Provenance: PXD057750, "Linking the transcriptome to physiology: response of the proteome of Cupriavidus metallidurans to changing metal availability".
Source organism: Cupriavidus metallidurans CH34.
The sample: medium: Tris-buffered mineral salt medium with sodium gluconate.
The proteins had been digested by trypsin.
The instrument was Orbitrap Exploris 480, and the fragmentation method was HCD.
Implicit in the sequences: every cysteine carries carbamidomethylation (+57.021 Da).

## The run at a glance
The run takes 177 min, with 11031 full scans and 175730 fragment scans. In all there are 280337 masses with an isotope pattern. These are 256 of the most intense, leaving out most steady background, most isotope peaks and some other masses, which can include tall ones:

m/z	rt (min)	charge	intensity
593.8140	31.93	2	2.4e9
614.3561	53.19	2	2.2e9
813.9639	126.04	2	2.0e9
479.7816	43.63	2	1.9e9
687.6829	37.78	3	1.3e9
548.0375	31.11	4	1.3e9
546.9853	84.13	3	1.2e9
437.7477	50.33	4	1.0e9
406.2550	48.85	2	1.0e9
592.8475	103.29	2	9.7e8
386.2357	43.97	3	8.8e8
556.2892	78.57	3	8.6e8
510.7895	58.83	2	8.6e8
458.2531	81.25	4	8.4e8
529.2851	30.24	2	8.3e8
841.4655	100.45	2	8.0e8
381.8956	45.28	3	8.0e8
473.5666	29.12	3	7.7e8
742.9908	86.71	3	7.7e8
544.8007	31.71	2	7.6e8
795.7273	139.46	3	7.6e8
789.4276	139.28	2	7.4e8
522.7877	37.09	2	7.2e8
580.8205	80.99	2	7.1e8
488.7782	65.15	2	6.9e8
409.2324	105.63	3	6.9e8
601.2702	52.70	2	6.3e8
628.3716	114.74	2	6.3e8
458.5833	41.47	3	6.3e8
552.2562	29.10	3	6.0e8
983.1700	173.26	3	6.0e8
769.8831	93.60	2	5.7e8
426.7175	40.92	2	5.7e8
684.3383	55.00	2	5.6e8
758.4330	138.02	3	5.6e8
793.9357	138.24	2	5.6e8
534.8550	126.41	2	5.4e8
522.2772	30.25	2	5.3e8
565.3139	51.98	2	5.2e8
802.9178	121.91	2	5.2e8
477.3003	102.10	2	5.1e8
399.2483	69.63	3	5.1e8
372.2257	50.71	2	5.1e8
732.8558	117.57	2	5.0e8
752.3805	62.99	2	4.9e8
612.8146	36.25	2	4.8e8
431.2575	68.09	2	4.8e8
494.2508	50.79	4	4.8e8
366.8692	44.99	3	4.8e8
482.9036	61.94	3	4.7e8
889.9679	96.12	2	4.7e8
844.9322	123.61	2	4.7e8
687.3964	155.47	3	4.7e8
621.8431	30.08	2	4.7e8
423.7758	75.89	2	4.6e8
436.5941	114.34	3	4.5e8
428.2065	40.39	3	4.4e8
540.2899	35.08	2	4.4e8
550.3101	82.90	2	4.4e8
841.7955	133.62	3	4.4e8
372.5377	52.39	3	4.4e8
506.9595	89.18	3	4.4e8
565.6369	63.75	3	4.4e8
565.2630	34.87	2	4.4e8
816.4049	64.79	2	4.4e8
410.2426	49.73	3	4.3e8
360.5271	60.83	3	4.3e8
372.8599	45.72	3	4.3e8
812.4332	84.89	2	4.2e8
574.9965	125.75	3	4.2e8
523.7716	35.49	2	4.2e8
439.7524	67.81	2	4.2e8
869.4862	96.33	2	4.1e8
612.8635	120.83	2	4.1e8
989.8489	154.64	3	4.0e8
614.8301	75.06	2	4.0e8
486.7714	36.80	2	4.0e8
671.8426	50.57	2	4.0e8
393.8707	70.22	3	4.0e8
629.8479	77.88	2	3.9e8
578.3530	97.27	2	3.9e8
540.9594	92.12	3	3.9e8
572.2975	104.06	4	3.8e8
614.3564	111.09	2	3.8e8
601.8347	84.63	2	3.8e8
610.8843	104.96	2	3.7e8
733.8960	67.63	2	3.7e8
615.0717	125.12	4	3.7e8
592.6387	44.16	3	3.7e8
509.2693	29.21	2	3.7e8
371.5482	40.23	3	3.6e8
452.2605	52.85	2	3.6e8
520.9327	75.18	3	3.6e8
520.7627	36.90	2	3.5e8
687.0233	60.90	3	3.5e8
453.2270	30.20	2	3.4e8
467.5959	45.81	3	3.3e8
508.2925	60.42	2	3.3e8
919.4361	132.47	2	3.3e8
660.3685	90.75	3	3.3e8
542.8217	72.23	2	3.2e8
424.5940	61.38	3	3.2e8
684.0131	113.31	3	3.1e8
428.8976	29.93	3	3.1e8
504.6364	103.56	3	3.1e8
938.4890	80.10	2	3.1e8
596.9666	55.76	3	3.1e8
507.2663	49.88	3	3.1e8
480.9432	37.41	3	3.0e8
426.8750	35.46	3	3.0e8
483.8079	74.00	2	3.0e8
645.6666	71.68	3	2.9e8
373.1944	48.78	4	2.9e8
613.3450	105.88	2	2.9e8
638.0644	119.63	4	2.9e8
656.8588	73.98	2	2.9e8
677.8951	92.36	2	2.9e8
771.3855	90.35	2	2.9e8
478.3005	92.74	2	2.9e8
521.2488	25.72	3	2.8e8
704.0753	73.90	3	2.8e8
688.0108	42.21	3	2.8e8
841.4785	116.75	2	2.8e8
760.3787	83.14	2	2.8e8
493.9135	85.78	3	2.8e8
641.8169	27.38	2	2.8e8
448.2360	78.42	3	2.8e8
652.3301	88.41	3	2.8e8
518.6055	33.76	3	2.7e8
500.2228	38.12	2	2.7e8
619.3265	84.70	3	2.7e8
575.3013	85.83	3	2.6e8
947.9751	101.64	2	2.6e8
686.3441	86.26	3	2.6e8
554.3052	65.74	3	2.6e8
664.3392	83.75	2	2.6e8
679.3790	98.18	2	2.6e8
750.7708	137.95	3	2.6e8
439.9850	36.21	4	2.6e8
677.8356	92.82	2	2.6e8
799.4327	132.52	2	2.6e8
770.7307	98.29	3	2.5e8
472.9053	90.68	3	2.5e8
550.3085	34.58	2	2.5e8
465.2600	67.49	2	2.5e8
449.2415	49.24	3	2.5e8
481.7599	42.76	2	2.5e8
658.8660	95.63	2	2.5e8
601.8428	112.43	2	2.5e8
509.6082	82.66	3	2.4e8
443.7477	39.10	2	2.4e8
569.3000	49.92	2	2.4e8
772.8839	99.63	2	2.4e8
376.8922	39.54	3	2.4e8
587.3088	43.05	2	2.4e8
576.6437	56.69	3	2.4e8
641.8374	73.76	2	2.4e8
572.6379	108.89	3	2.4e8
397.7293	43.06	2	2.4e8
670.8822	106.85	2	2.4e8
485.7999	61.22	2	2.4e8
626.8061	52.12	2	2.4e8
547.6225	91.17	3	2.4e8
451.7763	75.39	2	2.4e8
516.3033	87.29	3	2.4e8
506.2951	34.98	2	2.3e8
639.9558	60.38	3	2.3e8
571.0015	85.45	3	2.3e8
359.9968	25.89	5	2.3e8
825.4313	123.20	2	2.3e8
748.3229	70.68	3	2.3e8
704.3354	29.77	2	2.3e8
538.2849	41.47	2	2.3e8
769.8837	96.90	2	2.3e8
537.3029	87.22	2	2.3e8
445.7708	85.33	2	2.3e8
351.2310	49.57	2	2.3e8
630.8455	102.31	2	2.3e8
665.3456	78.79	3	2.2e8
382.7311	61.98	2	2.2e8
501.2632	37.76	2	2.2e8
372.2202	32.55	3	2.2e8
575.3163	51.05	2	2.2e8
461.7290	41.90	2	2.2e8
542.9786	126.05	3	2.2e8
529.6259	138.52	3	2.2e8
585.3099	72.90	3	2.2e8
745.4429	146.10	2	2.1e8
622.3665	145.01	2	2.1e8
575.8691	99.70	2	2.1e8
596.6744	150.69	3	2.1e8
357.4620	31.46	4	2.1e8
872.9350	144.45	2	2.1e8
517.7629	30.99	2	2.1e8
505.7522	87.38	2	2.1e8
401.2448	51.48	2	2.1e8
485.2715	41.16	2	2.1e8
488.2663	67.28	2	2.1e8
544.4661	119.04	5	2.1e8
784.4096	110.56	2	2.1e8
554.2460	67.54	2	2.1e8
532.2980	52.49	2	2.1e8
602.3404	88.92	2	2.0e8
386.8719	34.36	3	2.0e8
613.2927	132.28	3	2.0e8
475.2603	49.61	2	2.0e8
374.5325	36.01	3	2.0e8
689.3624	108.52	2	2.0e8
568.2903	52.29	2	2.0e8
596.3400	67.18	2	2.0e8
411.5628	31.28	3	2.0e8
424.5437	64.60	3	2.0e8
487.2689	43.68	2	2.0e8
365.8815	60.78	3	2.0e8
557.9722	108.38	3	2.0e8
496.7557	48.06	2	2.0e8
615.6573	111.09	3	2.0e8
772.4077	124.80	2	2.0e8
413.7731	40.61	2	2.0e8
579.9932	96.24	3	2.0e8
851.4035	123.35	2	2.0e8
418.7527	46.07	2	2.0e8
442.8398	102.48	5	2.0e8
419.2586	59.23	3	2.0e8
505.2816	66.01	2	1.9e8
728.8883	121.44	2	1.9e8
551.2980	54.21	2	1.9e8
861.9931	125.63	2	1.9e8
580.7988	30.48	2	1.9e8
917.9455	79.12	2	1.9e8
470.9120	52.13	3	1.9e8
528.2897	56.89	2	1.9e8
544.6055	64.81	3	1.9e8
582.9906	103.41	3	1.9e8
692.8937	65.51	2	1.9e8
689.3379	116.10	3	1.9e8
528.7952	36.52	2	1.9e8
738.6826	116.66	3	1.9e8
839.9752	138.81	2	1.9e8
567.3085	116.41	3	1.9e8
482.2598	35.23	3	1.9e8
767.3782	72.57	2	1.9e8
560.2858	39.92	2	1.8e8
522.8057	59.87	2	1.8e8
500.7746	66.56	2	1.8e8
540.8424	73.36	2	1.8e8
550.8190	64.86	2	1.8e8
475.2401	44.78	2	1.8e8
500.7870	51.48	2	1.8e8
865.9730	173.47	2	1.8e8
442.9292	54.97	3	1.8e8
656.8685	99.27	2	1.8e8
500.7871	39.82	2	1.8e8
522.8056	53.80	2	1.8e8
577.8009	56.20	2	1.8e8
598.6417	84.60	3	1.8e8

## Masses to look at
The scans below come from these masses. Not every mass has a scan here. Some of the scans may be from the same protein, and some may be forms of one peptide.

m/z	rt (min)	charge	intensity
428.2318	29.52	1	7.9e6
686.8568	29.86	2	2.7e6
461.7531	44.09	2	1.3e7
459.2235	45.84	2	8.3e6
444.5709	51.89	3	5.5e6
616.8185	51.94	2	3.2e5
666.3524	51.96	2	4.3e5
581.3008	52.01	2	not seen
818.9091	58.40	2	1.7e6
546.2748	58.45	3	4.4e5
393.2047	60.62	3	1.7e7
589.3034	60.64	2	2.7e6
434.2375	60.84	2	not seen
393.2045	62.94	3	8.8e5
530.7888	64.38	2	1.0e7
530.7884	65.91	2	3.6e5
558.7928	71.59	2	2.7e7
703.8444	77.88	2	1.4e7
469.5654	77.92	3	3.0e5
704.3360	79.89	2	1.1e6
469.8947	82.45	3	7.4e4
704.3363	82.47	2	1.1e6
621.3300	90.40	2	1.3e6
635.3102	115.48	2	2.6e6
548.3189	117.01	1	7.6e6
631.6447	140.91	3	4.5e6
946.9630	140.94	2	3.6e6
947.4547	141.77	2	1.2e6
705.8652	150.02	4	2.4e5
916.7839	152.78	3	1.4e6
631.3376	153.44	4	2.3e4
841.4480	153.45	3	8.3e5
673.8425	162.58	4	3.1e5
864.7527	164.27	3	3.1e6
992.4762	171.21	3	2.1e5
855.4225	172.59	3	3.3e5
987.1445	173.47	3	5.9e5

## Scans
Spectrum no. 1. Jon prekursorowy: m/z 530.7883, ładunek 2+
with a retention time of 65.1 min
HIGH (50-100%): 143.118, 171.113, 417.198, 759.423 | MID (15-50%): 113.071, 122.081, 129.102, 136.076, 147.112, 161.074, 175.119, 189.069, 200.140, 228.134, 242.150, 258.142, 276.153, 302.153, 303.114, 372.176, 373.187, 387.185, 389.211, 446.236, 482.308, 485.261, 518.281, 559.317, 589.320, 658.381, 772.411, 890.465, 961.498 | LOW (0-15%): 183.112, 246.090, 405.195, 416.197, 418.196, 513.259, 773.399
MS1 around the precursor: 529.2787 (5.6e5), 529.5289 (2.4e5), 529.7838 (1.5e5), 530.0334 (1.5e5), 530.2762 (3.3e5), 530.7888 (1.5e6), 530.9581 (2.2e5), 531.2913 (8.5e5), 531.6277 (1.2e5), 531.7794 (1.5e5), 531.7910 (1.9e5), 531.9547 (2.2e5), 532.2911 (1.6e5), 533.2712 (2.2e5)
Annotated peaks: a2 (143.12), b2 (171.11), y7 (759.42), y8 (890.47), internal-MG (189.07), y5 (589.32), internal-MG-CO (161.07), y9 (961.50), y1-H2O (129.10), y3-H2O (387.19), y4 (518.28), internal-LEE (372.18), b3 (302.15), y2 (276.15), internal-GLA (242.15), y1 (147.11), internal-AMGL (373.19), y2-H2O (258.14), y3 (405.20)
Likeliest peptide: VAMGLALEEK 99%
From: Ribonucleoside-diphosphate reductase (nrdA, Q1LIR6)

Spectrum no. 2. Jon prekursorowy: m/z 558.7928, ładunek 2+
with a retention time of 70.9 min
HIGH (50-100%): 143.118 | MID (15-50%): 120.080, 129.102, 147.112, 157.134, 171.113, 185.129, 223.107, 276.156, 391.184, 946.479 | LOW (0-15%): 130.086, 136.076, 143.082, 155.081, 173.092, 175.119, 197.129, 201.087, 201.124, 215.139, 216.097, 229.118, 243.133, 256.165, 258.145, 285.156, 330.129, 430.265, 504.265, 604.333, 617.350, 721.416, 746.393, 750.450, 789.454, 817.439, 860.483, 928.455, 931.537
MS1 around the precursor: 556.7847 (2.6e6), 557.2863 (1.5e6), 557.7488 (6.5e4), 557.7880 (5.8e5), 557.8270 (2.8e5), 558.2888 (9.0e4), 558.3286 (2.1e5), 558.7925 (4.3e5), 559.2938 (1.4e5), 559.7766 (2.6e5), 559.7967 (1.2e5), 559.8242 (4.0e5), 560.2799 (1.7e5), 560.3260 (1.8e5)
Annotated peaks: a2 (143.12), b2 (171.11), y1-H2O (129.10), y1 (147.11), y8 (946.48), y2 (276.16), y3 (391.18), y2-H2O (258.15), y4 (504.27), y7 (817.44), y5 (617.35), internal-IE (243.13), y6 (746.39), y1-NH3 (130.09), internal-LD-CO (201.12), internal-IE-CO (215.14), internal-LD (229.12), internal-EA-CO (173.09), internal-EA (201.09), y8-H2O (928.46), internal-EAE (330.13)
Likeliest peptide: GIEAELLDEK 99%
From: Ribonucleoside-diphosphate reductase (nrdA, Q1LIR6)

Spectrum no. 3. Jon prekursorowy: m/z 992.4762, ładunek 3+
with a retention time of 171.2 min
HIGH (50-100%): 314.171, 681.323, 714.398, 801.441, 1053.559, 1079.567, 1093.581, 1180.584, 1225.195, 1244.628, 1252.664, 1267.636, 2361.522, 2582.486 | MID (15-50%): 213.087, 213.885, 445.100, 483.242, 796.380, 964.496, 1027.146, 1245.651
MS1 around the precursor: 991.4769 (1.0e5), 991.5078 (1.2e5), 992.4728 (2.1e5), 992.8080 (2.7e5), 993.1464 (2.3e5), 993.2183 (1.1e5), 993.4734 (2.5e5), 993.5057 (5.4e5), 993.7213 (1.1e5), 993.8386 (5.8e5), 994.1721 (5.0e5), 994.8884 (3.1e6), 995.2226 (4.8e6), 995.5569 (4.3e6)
Annotated peaks: b3 (314.17), y6 (681.32), y10 (1093.58), y11 (1180.58), y12 (1267.64)
Likeliest peptide: AIEFYQLLSSFDFM[Oxidation]SSTPTLFNSGTR 60%
From: Ribonucleoside-diphosphate reductase (nrdA, Q1LIR6), if the peptide is right

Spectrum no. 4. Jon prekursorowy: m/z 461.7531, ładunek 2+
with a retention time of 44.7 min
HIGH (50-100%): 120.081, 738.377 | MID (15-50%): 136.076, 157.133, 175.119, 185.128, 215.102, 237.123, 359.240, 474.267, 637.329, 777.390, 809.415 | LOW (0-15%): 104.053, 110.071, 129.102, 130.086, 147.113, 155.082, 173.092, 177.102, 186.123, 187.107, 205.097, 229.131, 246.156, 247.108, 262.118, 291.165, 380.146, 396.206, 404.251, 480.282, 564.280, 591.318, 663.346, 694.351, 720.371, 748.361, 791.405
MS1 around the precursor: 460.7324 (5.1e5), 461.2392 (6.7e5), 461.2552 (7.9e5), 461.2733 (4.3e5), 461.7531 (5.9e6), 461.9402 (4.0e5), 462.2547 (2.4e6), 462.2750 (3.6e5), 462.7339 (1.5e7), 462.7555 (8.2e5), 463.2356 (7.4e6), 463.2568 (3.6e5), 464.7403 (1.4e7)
Annotated peaks: y6 (738.38), a2 (157.13), y7 (809.42), y4 (474.27), y3 (359.24), b2 (185.13), y5 (637.33), y1 (175.12), Y immonium (136.08), y6-H2O (720.37), y7-H2O (791.41), internal-AT (173.09), y7-H2O^2 (396.21), internal-TYD (380.15), y2 (246.16), y2-NH3 (229.13), internal-AT-H2O (155.08)
Likeliest peptide: LATYDLAR 99%
From: Ribonucleoside-diphosphate reductase (nrdA, Q1LIR6)
Likely also present: FGGVCLGSK (2+, m/z 462.73): y1 (147.11), b2 (205.10), b3 (262.12), y3 (291.17), y4 (404.25), y5 (564.28), y6 (663.35), y8 (777.39)

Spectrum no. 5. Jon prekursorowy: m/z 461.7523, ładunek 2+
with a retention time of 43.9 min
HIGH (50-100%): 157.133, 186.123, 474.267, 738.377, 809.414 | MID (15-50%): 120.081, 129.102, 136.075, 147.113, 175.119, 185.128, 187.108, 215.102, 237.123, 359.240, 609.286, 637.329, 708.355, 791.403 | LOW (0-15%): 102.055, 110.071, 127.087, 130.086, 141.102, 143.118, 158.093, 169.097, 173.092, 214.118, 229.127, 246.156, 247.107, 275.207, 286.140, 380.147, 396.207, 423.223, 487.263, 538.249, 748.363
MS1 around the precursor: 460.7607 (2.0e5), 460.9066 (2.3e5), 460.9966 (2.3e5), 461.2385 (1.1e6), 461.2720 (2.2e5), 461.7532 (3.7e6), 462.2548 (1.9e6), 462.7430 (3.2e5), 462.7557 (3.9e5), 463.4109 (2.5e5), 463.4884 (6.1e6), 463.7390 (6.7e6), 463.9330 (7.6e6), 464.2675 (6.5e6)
Same precursor as scan 4. Shared peaks include scan 4's b2, y1, y2, y3, y4, y5, y6 and y7.
Annotated peaks: y6 (738.38), a2 (157.13), y4 (474.27), y7 (809.41), b2 (185.13), y3 (359.24), y1 (175.12), y5 (637.33), y7-H2O (791.40), Y immonium (136.08), internal-AT (173.09), y2 (246.16), internal-TYD (380.15), y7-H2O^2 (396.21), y1-NH3 (158.09), y2-NH3 (229.13)
Likeliest peptide: LATYDLAR 99%
From: Ribonucleoside-diphosphate reductase (nrdA, Q1LIR6)

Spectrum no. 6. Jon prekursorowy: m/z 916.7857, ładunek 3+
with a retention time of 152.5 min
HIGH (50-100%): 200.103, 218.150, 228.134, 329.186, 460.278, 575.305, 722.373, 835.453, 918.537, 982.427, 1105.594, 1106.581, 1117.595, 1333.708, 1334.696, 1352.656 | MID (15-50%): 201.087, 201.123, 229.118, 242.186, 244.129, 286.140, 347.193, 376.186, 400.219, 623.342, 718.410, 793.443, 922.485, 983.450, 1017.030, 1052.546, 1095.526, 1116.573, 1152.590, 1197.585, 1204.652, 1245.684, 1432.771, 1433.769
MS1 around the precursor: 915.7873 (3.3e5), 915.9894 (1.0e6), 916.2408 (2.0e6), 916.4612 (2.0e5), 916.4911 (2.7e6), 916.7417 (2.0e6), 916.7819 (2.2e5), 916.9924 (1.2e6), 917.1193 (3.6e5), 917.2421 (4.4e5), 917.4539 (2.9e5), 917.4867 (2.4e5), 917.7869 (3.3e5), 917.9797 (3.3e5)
Annotated peaks: y4 (460.28), b8 (982.43), y12 (1352.66), y7 (793.44), y8 (922.49), y5 (623.34), y6-H2O (718.41), b9 (1095.53)
Likeliest peptide: RSQLSSCYLTTVSDDLEGIYEALK 90%
From: Ribonucleoside-diphosphate reductase (nrdA, Q1LIR6)
Likely also present: LKEIYATVQAQLAEAGVEADKVEVGNVLFDLEAK (4+, m/z 915.99): y2 (218.15), b2 (242.19), y3 (347.19), y5 (575.31), y6 (722.37), y7 (835.45), y10 (1105.59), y11 (1204.65), b11 (1245.68), y13 (1432.77)

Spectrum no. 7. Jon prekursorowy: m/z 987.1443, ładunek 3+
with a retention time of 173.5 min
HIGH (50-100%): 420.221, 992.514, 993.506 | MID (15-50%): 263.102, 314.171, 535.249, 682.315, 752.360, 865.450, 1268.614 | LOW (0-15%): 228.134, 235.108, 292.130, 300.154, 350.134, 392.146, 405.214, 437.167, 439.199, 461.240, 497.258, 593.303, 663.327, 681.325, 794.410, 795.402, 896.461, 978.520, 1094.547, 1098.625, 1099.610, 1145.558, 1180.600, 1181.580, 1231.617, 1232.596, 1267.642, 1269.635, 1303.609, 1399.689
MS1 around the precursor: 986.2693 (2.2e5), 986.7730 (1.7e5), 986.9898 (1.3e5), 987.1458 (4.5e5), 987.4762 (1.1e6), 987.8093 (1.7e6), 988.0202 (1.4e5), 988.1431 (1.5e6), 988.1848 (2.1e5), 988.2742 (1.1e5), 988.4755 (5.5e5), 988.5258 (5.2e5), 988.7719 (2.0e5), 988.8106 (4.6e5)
Annotated peaks: y4 (420.22), y9 (992.51), b7 (865.45), b3 (314.17), b6 (752.36), y7 (794.41), y6 (681.33), y12 (1267.64), b8 (978.52), internal-TPT (300.15), internal-SFD (350.13), internal-SSFD (437.17), y6-H2O (663.33), y11 (1180.60), internal-YQL (405.21), b4 (461.24), internal-FYQ (439.20)
Likeliest peptide: AIEFYQLLSSFDFMSSTPTLFNSGTR 90%
From: Ribonucleoside-diphosphate reductase (nrdA, Q1LIR6)

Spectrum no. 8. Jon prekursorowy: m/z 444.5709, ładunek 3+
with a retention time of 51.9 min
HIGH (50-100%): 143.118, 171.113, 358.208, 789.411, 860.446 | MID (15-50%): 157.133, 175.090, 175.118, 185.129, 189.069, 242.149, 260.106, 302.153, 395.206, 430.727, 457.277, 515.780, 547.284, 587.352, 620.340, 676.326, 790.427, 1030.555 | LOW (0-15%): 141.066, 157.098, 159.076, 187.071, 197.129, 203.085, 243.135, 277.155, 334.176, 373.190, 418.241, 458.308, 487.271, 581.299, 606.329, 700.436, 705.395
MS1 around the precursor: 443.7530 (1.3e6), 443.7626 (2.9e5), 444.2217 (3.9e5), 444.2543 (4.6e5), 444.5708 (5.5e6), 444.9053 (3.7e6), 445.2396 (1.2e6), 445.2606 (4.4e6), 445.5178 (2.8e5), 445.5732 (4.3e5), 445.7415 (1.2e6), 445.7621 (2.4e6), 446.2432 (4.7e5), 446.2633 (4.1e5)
Relative to scan 1, the neutral mass is about 271.13 Da heavier. The peaks in common include scan 1's b2 and b3. Moved by the same mass: scan 1's y1 to 418.24 (y3 here), y2 to 547.28 (y4 here), y3 to 676.33 (y5 here), y4 to 789.41 (y6 here), y5 to 860.45 (y7 here).
Annotated peaks: a2 (143.12), y7 (860.45), b2 (171.11), y6 (789.41), y5 (676.33), y1 (175.12), y9 (1030.56), y4 (547.28), internal-MG (189.07), internal-AMG (260.11), b3 (302.15), y7^2 (430.73), y9^2 (515.78), y6^2 (395.21), internal-GLA (242.15), internal-AM-CO (175.09), internal-LA (185.13), internal-LA-CO (157.13), internal-AM (203.09), y10^2 (581.30), y3 (418.24), y8^2 (487.27), internal-LE (243.14), internal-AMGL (373.19)
Likeliest peptide: VAMGLALEEKDR 99%
From: Ribonucleoside-diphosphate reductase (nrdA, Q1LIR6)

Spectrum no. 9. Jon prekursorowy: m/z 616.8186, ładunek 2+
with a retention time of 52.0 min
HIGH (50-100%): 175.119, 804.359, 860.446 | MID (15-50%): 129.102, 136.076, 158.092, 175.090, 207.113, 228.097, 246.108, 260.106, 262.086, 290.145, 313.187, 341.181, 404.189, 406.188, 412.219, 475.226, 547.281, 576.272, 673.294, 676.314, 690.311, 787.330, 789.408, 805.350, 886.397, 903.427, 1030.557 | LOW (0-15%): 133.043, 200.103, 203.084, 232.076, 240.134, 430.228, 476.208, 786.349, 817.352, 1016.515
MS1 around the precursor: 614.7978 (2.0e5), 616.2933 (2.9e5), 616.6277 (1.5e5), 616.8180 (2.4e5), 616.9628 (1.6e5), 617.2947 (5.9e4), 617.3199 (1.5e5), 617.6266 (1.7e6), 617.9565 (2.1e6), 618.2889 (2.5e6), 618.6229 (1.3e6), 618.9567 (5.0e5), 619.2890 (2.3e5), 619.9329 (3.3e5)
Against scan 8, the neutral mass is about 99.07 Da lighter. Recurring here: that scan's y1, y4, y6, y7 and y9. Moved by the same mass: that scan's b3 to 203.08 (b2 here).
Annotated peaks: y1 (175.12), y7 (860.45), y2 (290.15), y9 (1030.56), b3 (260.11), y6 (789.41), a2 (175.09), y4 (547.28), y1-NH3 (158.09), b2 (203.08)
Likeliest peptide: AMGLALEEKDR 99%
From: Ribonucleoside-diphosphate reductase (nrdA, Q1LIR6)

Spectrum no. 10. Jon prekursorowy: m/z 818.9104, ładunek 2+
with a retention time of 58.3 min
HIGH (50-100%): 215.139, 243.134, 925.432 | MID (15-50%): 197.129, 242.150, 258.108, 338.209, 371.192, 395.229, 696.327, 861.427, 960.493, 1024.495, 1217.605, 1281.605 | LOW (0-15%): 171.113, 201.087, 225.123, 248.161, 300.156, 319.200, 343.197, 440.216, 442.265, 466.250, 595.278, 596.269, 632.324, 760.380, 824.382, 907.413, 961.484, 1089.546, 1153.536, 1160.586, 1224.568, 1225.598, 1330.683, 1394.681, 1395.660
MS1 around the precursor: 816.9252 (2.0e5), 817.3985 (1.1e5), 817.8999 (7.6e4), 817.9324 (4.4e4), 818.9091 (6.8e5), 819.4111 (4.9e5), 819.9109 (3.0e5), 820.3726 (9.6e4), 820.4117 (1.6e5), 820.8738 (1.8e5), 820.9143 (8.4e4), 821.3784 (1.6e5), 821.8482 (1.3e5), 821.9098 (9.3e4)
Annotated peaks: a2 (215.14), b2 (243.13), y8 (925.43), y8-CH4SO (861.43), y12-CH4SO (1217.61), b4-H2O (395.23), y9 (1024.50), y12 (1281.61), internal-LGAE (371.19), internal-GAE (258.11), y6 (696.33), b3-H2O (338.21), internal-LGA (242.15), y10 (1153.54), internal-LG (171.11), y7 (824.38), y13-CH4SO (1330.68), y10-CH4SO (1089.55), b2-H2O (225.12), y6-CH4SO (632.32), internal-AE (201.09), y5 (595.28), y13 (1394.68), y11 (1224.57), y2 (248.16), y3 (319.20), y8-H2O (907.41), y7-CH4SO (760.38), y11-CH4SO (1160.59), internal-AEV (300.16)
Likeliest peptide: EILGAEVTQTEM[Oxidation]ATK 99%
From: Ribonucleoside-diphosphate reductase (nrdA, Q1LIR6)

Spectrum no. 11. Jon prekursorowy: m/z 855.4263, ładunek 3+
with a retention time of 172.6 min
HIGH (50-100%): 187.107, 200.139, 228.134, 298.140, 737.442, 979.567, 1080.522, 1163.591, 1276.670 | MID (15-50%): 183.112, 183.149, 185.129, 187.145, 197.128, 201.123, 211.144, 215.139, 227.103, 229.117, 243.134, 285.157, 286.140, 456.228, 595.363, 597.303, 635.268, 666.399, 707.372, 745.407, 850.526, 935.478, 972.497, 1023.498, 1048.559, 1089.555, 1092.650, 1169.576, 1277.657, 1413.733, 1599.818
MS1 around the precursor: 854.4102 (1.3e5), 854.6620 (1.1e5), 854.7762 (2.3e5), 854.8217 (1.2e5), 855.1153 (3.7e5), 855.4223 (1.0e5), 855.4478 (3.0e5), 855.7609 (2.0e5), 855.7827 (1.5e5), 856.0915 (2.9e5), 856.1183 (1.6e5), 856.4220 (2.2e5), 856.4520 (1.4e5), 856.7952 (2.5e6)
Annotated peaks: a3 (200.14), b3 (228.13), y10 (1276.67), y17-NH3^2 (1080.52), y9 (1163.59), y8 (1048.56), y11^2 (707.37), y11 (1413.73), y7 (935.48), y12 (1599.82)
Likeliest peptide: GAVCAYLETWHLDIEEFLELR 90%
From: Ribonucleoside-diphosphate reductase (nrdA, Q1LIR6)

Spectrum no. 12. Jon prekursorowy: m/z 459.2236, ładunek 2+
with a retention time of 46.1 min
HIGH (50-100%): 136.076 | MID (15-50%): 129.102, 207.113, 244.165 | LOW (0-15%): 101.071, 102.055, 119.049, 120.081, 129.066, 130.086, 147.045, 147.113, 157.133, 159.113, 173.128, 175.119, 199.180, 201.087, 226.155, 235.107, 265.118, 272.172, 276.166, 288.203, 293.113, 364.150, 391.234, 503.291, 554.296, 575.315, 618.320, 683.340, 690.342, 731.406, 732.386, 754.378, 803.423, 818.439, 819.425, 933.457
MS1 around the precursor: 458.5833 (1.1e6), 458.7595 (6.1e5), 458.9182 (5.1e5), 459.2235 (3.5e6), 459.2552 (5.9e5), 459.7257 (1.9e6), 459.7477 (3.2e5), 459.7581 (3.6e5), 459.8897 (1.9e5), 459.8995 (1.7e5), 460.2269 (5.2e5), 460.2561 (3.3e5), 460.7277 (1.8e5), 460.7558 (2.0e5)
Annotated peaks: Y immonium (136.08), y2 (244.17), a2 (207.11), y1-H2O (129.10), y6 (754.38), b3 (364.15), F immonium (120.08), y3 (391.23), b2 (235.11), y1 (147.11), y2-H2O (226.16), y5 (683.34), internal-AE (201.09), y4 (554.30), internal-EY (293.11), E immonium (102.06), y1-NH3 (130.09), internal-EY-CO (265.12)
Likeliest peptide: YAEYFPK 99%
From: Ribonucleoside-diphosphate reductase (nrdA, Q1LIR6)

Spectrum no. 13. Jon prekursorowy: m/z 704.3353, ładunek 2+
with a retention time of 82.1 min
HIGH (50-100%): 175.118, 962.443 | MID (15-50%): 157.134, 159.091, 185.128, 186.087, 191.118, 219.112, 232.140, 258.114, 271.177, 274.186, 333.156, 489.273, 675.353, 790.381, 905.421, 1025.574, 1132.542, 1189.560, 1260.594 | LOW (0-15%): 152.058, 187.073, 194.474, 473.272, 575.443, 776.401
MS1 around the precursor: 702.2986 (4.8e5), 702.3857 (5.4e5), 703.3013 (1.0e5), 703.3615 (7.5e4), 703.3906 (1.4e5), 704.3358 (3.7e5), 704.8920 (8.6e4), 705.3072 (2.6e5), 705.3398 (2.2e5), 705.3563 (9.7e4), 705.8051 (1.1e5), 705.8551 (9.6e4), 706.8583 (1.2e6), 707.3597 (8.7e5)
Annotated peaks: y8 (962.44), y1 (175.12), y11 (1189.56), y6 (790.38), a2 (191.12), y5 (675.35), y7 (905.42), y2 (274.19), y4 (489.27), b4 (333.16), internal-AGG (186.09), b2 (219.11), y12 (1260.59), y10 (1132.54), W immonium (159.09)
Likeliest peptide: FAGGLGN[Deamidated]DWTNVR 99%
From: Ribonucleoside-diphosphate reductase (nrdA, Q1LIR6)

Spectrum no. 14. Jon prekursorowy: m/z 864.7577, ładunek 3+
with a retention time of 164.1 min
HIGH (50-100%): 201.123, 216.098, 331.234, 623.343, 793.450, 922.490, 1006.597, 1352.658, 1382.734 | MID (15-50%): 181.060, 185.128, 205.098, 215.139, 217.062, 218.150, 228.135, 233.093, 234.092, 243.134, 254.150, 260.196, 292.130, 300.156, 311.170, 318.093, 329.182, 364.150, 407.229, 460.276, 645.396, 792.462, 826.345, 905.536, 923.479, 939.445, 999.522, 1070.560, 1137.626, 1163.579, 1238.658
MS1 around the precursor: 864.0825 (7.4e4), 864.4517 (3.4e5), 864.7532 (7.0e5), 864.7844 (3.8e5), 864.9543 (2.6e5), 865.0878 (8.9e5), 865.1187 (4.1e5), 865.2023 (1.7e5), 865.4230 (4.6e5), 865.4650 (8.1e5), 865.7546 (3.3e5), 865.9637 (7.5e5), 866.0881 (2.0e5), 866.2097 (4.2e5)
Against scan 6, the neutral mass is about 156.08 Da lighter. Recurring here: scan 6's y4, y5, y7, y8 and y12. Moved by the same mass: scan 6's b8 to 826.35 (b7 here).
Annotated peaks: b2 (216.10), y7 (793.45), internal-LS (201.12), y12 (1352.66), y8 (922.49), y5 (623.34), y3 (331.23), internal-AL (185.13), y4 (460.28), b7 (826.35), internal-SDD (318.09), b3 (329.18), internal-YEA (364.15), y2 (260.20), internal-LE (243.13), internal-LT (215.14), b3-H2O (311.17), internal-LEG (300.16)
Likeliest peptide: SQLSSCYLTTVSDDLEGIYEALK 90%
From: Ribonucleoside-diphosphate reductase (nrdA, Q1LIR6)

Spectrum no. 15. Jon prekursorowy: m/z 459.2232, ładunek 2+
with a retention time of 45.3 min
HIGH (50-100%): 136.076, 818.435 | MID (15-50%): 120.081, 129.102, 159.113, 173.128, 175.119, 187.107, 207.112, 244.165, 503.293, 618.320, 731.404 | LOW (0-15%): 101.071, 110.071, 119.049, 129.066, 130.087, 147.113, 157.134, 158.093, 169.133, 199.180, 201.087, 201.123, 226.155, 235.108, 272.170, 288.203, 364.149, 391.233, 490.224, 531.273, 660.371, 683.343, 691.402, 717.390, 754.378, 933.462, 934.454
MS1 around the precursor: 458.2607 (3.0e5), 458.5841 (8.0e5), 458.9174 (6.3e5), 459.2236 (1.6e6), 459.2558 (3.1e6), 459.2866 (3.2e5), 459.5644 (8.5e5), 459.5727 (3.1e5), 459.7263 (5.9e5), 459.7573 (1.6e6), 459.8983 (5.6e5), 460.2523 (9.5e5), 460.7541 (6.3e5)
Same precursor as scan 12. The peaks in common include that scan's b2, b3, y1, y2, y3, y5 and y6.
Annotated peaks: Y immonium (136.08), y1-H2O (129.10), y2 (244.17), F immonium (120.08), a2 (207.11), y6 (754.38), y1 (147.11), b3 (364.15), b2 (235.11), y2-H2O (226.16), y3 (391.23), y1-NH3 (130.09), y5 (683.34)
Likeliest peptide: YAEYFPK 99%
From: Ribonucleoside-diphosphate reductase (nrdA, Q1LIR6)
Likely also present: VSLDTNLR (2+, m/z 459.26): y1 (175.12), b2 (187.11), y2 (288.20), y4 (503.29), y5 (618.32), y6 (731.40), y7 (818.44)

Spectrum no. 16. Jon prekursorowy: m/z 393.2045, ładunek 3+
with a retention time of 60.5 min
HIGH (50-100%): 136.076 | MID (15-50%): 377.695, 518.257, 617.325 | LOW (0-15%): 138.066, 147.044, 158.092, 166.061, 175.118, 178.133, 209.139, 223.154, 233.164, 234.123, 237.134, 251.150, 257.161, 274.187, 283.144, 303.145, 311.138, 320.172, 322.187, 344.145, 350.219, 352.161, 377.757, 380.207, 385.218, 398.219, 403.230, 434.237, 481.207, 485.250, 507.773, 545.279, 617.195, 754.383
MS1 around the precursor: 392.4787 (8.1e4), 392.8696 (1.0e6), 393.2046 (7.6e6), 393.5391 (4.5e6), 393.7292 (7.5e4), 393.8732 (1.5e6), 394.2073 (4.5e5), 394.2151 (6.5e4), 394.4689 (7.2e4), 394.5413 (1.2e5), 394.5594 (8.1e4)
Annotated peaks: Y immonium (136.08), y6^2 (377.70), y5 (617.33), y4 (518.26), y2 (274.19), y6 (754.38), y1 (175.12), internal-LH (251.15), y3 (403.23), internal-HV-CO (209.14), a2 (283.14), internal-FLH (398.22), internal-HV (237.13), y7^2 (434.24), internal-LH-CO (223.15), internal-HVDE (481.21), y8^2 (507.77), y1-NH3 (158.09), y2-NH3 (257.16), internal-LHV (350.22), internal-VDE (344.15), internal-HVD (352.16), y3-H2O (385.22), b2 (311.14)
Likeliest peptide: YFLHVDEVR 99%
From: Ribonucleoside-diphosphate reductase (nrdA, Q1LIR6)

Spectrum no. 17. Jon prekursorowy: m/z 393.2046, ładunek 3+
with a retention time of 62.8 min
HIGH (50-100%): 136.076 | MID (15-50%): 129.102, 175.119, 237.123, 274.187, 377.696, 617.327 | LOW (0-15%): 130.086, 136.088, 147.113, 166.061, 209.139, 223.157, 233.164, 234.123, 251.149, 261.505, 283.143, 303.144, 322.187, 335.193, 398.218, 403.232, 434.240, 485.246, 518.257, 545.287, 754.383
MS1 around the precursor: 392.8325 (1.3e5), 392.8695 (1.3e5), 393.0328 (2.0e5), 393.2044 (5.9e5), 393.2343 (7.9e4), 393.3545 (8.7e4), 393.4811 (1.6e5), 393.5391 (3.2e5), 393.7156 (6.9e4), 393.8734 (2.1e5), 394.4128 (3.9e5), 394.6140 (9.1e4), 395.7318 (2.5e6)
Same precursor as scan 16, but 2 min later. The peaks in common include scan 16's y1, y2, y3, y4, y5, y6, y6^2 and y7^2.
Annotated peaks: Y immonium (136.08), y5 (617.33), y6^2 (377.70), y1 (175.12), y2 (274.19), y4 (518.26), internal-LH (251.15), y6 (754.38), y3 (403.23), internal-FLH (398.22), y7^2 (434.24), a2 (283.14), internal-LH-CO (223.16)
Likeliest peptide: YFLHVDEVR 99%
From: Ribonucleoside-diphosphate reductase (nrdA, Q1LIR6)

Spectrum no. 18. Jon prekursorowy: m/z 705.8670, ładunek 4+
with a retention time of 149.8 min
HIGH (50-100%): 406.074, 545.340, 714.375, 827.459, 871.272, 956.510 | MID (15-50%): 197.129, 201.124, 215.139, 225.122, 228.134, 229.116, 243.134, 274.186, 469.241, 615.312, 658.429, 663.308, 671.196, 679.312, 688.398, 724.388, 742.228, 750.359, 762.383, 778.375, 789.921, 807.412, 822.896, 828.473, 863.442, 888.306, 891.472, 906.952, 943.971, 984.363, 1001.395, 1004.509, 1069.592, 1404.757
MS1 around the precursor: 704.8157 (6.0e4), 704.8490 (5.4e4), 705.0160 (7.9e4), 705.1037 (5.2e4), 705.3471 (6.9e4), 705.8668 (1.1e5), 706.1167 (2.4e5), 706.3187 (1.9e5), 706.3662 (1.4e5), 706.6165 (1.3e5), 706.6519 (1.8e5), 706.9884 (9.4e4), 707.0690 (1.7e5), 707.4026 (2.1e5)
Annotated peaks: y4 (545.34), b14^2 (822.90), y5 (658.43), b7 (750.36), b16^2 (943.97), b8 (863.44), y11 (1404.76)
Likeliest peptide: KGAVCAYLETWHLDIEEFLELRK 90%
From: Ribonucleoside-diphosphate reductase (nrdA, Q1LIR6)

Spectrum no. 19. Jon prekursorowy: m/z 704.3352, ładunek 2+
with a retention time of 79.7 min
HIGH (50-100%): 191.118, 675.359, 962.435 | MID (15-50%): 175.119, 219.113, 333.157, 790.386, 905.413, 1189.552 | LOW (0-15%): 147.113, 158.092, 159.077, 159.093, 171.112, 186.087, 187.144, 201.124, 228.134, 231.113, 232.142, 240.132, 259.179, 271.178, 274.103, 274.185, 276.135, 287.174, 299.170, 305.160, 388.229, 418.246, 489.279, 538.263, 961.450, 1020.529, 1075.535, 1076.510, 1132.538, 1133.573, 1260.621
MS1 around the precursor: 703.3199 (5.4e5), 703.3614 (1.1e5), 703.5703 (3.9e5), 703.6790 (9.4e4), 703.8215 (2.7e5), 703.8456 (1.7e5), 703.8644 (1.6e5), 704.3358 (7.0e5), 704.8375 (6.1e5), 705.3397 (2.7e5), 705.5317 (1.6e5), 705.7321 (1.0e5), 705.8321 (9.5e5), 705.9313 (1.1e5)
The same precursor as scan 13, but 2 min earlier. Shared peaks include that scan's y2, y4, y5, y6, y7, y8, y10 and y11.
Annotated peaks: y8 (962.44), y5 (675.36), a2 (191.12), y11 (1189.55), y6 (790.39), y1 (175.12), y7 (905.41), b2 (219.11), b4 (333.16), y4 (489.28), internal-GL (171.11), y10 (1132.54), b3 (276.14), internal-AGG (186.09), y1-NH3 (158.09), y2 (274.19), W immonium (159.09), y3 (388.23), internal-AGGL (299.17), a4 (305.16), y9^2 (538.26), internal-GGL (228.13)
Likeliest peptide: FAGGLGN[Deamidated]DWTNVR 99%
From: Ribonucleoside-diphosphate reductase (nrdA, Q1LIR6)

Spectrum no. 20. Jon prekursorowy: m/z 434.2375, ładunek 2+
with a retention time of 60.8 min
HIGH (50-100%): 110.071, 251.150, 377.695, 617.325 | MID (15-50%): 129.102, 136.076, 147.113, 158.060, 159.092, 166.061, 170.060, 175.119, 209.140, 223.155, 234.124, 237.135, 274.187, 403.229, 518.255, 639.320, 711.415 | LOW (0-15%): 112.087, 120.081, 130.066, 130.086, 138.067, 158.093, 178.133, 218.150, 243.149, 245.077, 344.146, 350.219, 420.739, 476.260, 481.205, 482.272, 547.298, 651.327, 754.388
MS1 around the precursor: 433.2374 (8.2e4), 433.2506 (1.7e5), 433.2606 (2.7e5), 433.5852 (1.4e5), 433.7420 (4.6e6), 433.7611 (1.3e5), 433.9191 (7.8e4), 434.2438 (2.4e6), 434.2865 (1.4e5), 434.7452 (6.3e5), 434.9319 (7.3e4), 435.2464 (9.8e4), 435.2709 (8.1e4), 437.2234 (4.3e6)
Relative to scan 16, the neutral mass is about 310.13 Da lighter. Recurring here: that scan's y1, y2, y3, y4, y5, y6 and y6^2.
Annotated peaks: y5 (617.33), y6^2 (377.70), H immonium (110.07), b2 (251.15), y4 (518.26), y2 (274.19), y1 (175.12), a2 (223.16), y3 (403.23), internal-HV-CO (209.14), internal-HV (237.14), y6 (754.39), internal-VDE (344.15), y1-NH3 (158.09), R-NH3 immonium (112.09), b3 (350.22), internal-HVDE (481.21), internal-DE (245.08)
Likeliest peptide: LHVDEVR 99%
From: Ribonucleoside-diphosphate reductase (nrdA, Q1LIR6)

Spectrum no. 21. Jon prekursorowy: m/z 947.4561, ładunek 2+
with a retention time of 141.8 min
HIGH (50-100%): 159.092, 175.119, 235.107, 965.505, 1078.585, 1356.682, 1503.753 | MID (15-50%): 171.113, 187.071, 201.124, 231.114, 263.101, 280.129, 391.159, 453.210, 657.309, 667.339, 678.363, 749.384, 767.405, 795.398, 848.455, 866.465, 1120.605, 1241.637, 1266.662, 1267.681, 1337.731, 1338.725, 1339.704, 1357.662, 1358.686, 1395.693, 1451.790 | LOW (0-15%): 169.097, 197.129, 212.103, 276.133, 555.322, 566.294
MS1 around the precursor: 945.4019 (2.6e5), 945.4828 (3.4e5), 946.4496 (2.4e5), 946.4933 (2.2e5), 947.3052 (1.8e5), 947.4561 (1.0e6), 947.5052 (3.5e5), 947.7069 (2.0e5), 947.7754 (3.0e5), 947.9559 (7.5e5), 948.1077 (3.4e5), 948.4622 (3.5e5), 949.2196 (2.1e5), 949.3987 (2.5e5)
Annotated peaks: a2 (235.11), y8 (965.51), y9 (1078.59), y1 (175.12), y11 (1356.68), y12 (1503.75), b2 (263.10), y10 (1241.64), b3 (391.16), internal-LG (171.11), y6 (795.40), y5 (667.34), y3 (453.21), internal-FQ (276.13), y4 (566.29)
Likeliest peptide: DFQFN[Deamidated]YLGLQTLYDR 90%
From: Ribonucleoside-diphosphate reductase (nrdA, Q1LIR6)

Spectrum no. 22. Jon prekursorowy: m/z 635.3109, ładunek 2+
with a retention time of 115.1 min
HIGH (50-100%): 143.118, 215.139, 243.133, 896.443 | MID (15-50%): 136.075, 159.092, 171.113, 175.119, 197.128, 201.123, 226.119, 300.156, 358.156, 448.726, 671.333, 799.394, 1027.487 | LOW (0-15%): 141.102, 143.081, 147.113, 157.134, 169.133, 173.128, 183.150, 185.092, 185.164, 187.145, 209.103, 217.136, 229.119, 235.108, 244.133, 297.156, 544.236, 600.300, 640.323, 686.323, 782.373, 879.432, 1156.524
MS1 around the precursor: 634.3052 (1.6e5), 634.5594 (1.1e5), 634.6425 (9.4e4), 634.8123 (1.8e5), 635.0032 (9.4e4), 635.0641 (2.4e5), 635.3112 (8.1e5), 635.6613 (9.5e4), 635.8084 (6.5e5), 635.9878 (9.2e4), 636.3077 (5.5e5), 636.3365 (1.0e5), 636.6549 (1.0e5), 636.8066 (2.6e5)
Annotated peaks: y7 (896.44), b2 (243.13), a2 (215.14), y5 (671.33), y1 (175.12), internal-PQ (226.12), y7^2 (448.73), y8 (1027.49), y6 (799.39), y6-NH3 (782.37), internal-PQA (297.16), y4 (600.30), y9 (1156.52)
Likeliest peptide: IEMPQAFFMR 99%
From: Ribonucleoside-diphosphate reductase (nrdA, Q1LIR6)

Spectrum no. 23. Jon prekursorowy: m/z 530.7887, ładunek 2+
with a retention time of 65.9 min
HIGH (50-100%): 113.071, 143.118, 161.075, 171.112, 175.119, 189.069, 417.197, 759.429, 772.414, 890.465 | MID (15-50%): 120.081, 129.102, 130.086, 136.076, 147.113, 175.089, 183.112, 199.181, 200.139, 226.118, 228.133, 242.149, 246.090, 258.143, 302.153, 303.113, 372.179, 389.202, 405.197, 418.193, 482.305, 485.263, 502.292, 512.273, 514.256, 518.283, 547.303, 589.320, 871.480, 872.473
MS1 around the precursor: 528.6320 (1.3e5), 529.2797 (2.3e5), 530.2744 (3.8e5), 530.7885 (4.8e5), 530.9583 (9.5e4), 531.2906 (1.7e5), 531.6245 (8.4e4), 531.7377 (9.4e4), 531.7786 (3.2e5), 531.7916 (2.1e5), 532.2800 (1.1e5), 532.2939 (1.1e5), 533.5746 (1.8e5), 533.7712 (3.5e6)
Same precursor as scan 1. The peaks in common include scan 1's b2, b3, y1, y3, y4, y5, y7 and y8.
Annotated peaks: a2 (143.12), b2 (171.11), y7 (759.43), y8 (890.47), y1-H2O (129.10), y1 (147.11), y5 (589.32), internal-LEE (372.18), internal-GLA (242.15), y4 (518.28), y3 (405.20), y2-H2O (258.14), y1-NH3 (130.09), b3 (302.15)
Likeliest peptide: VAMGLALEEK 99%
From: Ribonucleoside-diphosphate reductase (nrdA, Q1LIR6)

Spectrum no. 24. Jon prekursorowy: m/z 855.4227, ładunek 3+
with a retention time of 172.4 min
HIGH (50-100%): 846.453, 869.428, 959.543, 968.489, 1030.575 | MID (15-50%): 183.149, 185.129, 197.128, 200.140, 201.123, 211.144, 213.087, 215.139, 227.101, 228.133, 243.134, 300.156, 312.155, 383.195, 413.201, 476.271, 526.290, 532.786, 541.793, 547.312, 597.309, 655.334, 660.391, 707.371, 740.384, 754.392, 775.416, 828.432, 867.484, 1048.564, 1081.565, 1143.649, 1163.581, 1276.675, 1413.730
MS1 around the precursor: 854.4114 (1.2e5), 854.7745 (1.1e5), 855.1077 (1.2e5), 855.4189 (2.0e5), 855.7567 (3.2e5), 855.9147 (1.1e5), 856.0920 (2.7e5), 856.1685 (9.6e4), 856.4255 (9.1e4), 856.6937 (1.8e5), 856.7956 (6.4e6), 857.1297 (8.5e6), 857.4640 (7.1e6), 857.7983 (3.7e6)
Same precursor as scan 11 and at about the same time. The peaks in common include that scan's b3, y8, y9, y10, y11 and y11^2.
Annotated peaks: b3 (228.13), a3 (200.14), y11 (1413.73), y10 (1276.68), y9 (1163.58), y8 (1048.56), y11^2 (707.37)
Likeliest peptide: GAVCAYLETWHLDIEEFLELR 90%
From: Ribonucleoside-diphosphate reductase (nrdA, Q1LIR6)

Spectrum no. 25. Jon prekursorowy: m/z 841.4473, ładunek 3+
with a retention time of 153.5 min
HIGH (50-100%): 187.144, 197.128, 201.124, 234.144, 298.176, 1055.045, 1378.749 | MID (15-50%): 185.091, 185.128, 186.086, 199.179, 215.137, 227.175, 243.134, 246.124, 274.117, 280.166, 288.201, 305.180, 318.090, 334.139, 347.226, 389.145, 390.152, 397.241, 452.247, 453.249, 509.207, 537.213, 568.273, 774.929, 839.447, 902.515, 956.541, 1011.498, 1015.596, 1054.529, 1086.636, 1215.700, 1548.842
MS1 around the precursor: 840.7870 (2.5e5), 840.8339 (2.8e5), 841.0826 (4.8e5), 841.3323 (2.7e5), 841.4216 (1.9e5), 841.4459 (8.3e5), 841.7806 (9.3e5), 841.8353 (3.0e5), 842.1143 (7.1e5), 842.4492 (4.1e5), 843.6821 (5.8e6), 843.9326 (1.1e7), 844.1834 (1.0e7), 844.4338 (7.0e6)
Annotated peaks: b3-H2O (298.18), y2 (234.14), b2-H2O (197.13), y12 (1378.75), a2 (187.14), internal-SDD (318.09), b2 (215.14), y19^2 (1054.53), y14 (1548.84), y9 (1015.60), y3 (347.23), y8 (902.52), y14^2 (774.93), y10 (1086.64), y11 (1215.70), b4-H2O (397.24), internal-LL-CO (199.18), y15^2 (839.45), internal-AL (185.13), internal-NA (186.09), internal-LL (227.18), internal-LE (243.13)
Likeliest peptide: LTTVSDDLEGIYEALKENALLSK 99%
From: Ribonucleoside-diphosphate reductase (nrdA, Q1LIR6)

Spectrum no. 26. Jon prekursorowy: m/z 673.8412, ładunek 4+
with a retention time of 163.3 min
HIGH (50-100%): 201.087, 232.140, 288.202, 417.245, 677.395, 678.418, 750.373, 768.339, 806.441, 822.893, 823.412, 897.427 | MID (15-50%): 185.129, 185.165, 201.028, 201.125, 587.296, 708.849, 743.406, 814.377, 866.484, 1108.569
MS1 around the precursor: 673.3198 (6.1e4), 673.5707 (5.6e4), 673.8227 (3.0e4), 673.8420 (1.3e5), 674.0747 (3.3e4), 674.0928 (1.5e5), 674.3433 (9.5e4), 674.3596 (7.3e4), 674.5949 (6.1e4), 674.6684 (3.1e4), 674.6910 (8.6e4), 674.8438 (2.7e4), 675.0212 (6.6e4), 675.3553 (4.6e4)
Annotated peaks: y2 (288.20), y5 (677.40), b14^2 (822.89), y3 (417.25), y6 (806.44), b6 (587.30), b14-NH3^2 (814.38)
Likeliest peptide: KGAVCAYLETWHLDIEEFLELR 90%
From: Ribonucleoside-diphosphate reductase (nrdA, Q1LIR6)

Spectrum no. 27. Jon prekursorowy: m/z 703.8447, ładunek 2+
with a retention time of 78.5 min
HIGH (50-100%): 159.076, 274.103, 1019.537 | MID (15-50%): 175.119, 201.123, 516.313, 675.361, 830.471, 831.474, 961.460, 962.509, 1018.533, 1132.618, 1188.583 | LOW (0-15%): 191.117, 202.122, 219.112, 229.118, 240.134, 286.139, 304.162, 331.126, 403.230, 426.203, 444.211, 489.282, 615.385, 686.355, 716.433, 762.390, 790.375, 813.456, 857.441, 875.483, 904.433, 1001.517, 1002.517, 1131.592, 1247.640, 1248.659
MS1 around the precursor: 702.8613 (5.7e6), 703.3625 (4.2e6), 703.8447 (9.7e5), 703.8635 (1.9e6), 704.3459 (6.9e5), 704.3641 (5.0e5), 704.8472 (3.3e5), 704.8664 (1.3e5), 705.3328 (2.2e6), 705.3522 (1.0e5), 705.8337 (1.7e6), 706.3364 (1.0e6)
Relative to scan 19, this peptide measures about 0.98 Da lighter. Recurring here: scan 19's b2, y1, y4, y5 and y6. Moved by the same mass: that scan's y7 to 904.43, y8 to 961.46, y11 to 1188.58.
Annotated peaks: y1 (175.12), y8 (961.46), y11 (1188.58), y5 (675.36), a2 (191.12), b2 (219.11), y6 (790.38), y4 (489.28), y7 (904.43), y7-NH3^2 (444.21)
Likeliest peptide: FAGGLGNDWTNVR 99%
From: Ribonucleoside-diphosphate reductase (nrdA, Q1LIR6)
Likely also present: SADLGMNTVLVER (2+, m/z 702.86): b2 (159.08), b3 (274.10), y2 (304.16), y3 (403.23), y5 (615.39), y6 (716.43)

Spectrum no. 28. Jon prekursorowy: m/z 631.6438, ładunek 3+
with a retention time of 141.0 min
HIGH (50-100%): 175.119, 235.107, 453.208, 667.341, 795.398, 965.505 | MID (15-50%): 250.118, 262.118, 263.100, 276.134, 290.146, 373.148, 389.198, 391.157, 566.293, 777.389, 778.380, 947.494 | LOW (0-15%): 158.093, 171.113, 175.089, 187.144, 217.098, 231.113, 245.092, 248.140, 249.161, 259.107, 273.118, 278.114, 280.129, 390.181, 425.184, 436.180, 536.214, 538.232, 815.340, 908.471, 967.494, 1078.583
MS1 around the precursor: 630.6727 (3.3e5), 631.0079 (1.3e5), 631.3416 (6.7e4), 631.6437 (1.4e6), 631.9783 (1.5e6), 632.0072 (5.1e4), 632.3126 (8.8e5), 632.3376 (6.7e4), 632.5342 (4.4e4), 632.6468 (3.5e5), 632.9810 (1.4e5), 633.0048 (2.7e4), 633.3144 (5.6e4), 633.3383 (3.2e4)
Relative to scan 21, this peptide measures about 0.99 Da lighter. The peaks in common include that scan's b3, y1, y3, y4, y5, y6, y8 and y9.
Annotated peaks: a2 (235.11), y5 (667.34), y1 (175.12), y8 (965.51), y3 (453.21), y6 (795.40), y4 (566.29), internal-FN (262.12), y6-NH3 (778.38), y8-H2O (947.49), b3 (391.16), b2 (263.10), y6-H2O (777.39), b3-H2O (373.15), y6-H2O^2 (389.20), internal-FQ (276.13), internal-NY-CO (250.12), y2 (290.15), b6 (815.34), y9 (1078.58), internal-FNY (425.18), y3-NH3 (436.18), y7 (908.47), y2-NH3 (273.12), b2-H2O (245.09), y1-NH3 (158.09), internal-LG (171.11), internal-NY (278.11), b4 (538.23), internal-FQ-CO (248.14)
Likeliest peptide: DFQFNYLGLQTLYDR 99%
From: Ribonucleoside-diphosphate reductase (nrdA, Q1LIR6)

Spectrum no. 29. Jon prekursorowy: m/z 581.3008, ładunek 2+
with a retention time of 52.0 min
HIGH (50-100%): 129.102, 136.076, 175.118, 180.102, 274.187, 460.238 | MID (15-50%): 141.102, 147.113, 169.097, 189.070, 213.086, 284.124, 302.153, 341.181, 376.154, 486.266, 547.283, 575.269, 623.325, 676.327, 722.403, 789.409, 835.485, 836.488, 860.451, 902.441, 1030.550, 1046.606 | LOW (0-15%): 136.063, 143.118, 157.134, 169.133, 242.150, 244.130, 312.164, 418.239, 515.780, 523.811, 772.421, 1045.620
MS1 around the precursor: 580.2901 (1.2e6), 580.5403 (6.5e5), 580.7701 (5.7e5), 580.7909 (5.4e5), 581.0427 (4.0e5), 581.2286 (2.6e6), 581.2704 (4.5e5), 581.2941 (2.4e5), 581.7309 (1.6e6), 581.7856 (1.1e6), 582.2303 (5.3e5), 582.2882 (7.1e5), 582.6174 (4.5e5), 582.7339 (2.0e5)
Against scan 9, this peptide measures about 71.04 Da lighter. Shared peaks include scan 9's y1, y4, y6, y7 and y9. Moved by the same mass: that scan's b3 to 189.07 (b2 here).
Annotated peaks: y1 (175.12), y5 (676.33), y7 (860.45), y6 (789.41), b3 (302.15), b5 (486.27), b2 (189.07), y4 (547.28), y9 (1030.55), internal-GLA (242.15), y3 (418.24), y9^2 (515.78)
Likeliest peptide: MGLALEEKDR 99%
From: Ribonucleoside-diphosphate reductase (nrdA, Q1LIR6)

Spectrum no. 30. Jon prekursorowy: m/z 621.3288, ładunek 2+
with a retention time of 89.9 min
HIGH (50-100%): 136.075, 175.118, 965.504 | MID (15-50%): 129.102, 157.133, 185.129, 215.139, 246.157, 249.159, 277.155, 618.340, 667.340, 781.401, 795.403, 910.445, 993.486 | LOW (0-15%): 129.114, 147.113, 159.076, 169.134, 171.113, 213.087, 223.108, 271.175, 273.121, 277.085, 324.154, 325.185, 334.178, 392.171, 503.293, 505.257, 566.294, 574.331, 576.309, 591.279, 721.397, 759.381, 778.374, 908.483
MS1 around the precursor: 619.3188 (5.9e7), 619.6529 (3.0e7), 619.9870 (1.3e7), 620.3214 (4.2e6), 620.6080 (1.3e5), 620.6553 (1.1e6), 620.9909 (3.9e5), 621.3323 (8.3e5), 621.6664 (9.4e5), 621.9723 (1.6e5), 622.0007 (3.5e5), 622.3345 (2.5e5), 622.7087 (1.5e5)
Against scan 28, this peptide measures about 651.27 Da lighter. Shared peaks include scan 28's y1, y4, y5, y6, y7 and y8.
Annotated peaks: Y immonium (136.08), y8 (965.50), y1 (175.12), a2 (249.16), y6 (795.40), internal-TL (215.14), b2 (277.16), y5 (667.34), b3 (334.18), y2-NH3 (273.12), y6-NH3 (778.37), internal-LG (171.11), y7 (908.48), y4 (566.29), R immonium (129.11)
Likeliest peptide: YLGLQTLYDR 99%
From: Ribonucleoside-diphosphate reductase (nrdA, Q1LIR6)

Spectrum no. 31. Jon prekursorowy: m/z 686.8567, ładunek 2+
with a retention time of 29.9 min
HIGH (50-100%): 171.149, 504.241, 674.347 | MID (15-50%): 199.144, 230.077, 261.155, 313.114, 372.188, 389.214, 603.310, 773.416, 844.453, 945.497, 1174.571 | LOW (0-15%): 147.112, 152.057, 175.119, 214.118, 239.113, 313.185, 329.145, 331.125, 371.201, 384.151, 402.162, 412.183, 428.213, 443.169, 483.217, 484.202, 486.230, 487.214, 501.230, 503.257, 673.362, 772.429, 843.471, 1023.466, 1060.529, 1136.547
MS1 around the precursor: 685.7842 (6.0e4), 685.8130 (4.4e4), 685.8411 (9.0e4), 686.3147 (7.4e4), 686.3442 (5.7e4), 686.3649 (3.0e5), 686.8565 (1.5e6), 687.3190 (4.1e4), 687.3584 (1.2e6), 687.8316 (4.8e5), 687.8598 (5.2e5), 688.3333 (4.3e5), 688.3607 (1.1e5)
Annotated peaks: a2 (171.15), y5 (504.24), y7 (674.35), y4 (389.21), b2 (199.14), y8 (773.42), y6 (603.31), y3 (261.16), y9 (844.45), y12 (1174.57), internal-ND (230.08), y4-NH3 (372.19), y10 (945.50), internal-NDT-H2O (313.11), internal-NDT (331.13), y1 (147.11), internal-NDTA (402.16), y11 (1060.53), b3 (313.19), y4-H2O (371.20), internal-VND (329.15), internal-VN (214.12), y5-NH3 (487.21), b4 (428.21)
Likeliest peptide: VVNDTAVAVN[Deamidated]QGGK 98%
From: Ribonucleoside-diphosphate reductase (nrdA, Q1LIR6)

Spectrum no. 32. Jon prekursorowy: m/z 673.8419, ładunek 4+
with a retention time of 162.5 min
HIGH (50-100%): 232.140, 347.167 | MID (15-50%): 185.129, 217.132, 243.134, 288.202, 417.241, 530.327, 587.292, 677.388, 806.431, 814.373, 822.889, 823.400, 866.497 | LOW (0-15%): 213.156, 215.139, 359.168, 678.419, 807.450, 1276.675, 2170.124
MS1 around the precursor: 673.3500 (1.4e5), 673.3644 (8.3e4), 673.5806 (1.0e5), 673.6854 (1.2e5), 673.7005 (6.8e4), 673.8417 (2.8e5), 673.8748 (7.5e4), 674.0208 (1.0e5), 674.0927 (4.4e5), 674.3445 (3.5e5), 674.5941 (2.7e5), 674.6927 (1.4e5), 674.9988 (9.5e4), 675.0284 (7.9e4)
Same precursor as scan 26. Shared peaks include scan 26's b6, b14^2, y2, y3, y5 and y6.
Annotated peaks: y2 (288.20), y3 (417.24), y4 (530.33), y6 (806.43), b14^2 (822.89), b6 (587.29), y5 (677.39), b14-NH3^2 (814.37), internal-LE (243.13), y10 (1276.68), internal-LE-CO (215.14)
Likeliest peptide: KGAVCAYLETWHLDIEEFLELR 90%
From: Ribonucleoside-diphosphate reductase (nrdA, Q1LIR6)

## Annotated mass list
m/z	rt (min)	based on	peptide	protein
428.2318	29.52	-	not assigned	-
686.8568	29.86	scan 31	VVNDTAVAVN[Deamidated]QGGK	nrdA
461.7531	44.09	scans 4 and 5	LATYDLAR	nrdA
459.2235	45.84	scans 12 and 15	YAEYFPK	nrdA
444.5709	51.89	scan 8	VAMGLALEEKDR	nrdA
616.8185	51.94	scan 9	AMGLALEEKDR	nrdA
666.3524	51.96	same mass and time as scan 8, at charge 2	VAMGLALEEKDR	nrdA
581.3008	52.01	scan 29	MGLALEEKDR	nrdA
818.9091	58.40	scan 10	EILGAEVTQTEM[Oxidation]ATK	nrdA
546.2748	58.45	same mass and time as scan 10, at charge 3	EILGAEVTQTEM[Oxidation]ATK	nrdA
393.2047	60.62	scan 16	YFLHVDEVR	nrdA
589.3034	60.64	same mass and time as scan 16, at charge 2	YFLHVDEVR	nrdA
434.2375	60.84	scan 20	LHVDEVR	nrdA
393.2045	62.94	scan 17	YFLHVDEVR	nrdA
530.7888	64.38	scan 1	VAMGLALEEK	nrdA
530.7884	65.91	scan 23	VAMGLALEEK	nrdA
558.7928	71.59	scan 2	GIEAELLDEK	nrdA
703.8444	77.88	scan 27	FAGGLGNDWTNVR	nrdA
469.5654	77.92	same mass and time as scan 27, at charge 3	FAGGLGNDWTNVR	nrdA
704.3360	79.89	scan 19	FAGGLGN[Deamidated]DWTNVR	nrdA
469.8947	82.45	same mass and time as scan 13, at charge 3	FAGGLGN[Deamidated]DWTNVR	nrdA
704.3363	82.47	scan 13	FAGGLGN[Deamidated]DWTNVR	nrdA
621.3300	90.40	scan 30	YLGLQTLYDR	nrdA
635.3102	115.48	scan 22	IEMPQAFFMR	nrdA
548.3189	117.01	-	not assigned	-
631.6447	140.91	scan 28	DFQFNYLGLQTLYDR	nrdA
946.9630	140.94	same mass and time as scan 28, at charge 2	DFQFNYLGLQTLYDR	nrdA
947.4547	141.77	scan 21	DFQFN[Deamidated]YLGLQTLYDR	nrdA
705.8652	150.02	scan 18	KGAVCAYLETWHLDIEEFLELRK	nrdA
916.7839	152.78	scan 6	RSQLSSCYLTTVSDDLEGIYEALK	nrdA
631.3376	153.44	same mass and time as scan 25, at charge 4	LTTVSDDLEGIYEALKENALLSK	nrdA
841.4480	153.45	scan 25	LTTVSDDLEGIYEALKENALLSK	nrdA
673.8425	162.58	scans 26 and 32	KGAVCAYLETWHLDIEEFLELR	nrdA
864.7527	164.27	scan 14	SQLSSCYLTTVSDDLEGIYEALK	nrdA
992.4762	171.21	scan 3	AIEFYQLLSSFDFM[Oxidation]SSTPTLFNSGTR (uncertain)	nrdA, if the peptide is right
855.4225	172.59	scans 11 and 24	GAVCAYLETWHLDIEEFLELR	nrdA
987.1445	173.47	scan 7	AIEFYQLLSSFDFMSSTPTLFNSGTR	nrdA

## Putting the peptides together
- Scans 1, 2, 4, 5, 6, 7, 8, 9, 10, 11, 12, 13, 14, 15, 16, 17, 18, 19, 20, 21, 22, 23, 24, 25, 26, 27, 28, 29, 30, 31 and 32: 22 peptides of Ribonucleoside-diphosphate reductase (nrdA, Q1LIR6). These scans cover residues 242-263, 268-285, 295-340, 344-413, 435-448 and 450-472 of its 979 residues. Scan 3 may belong here too.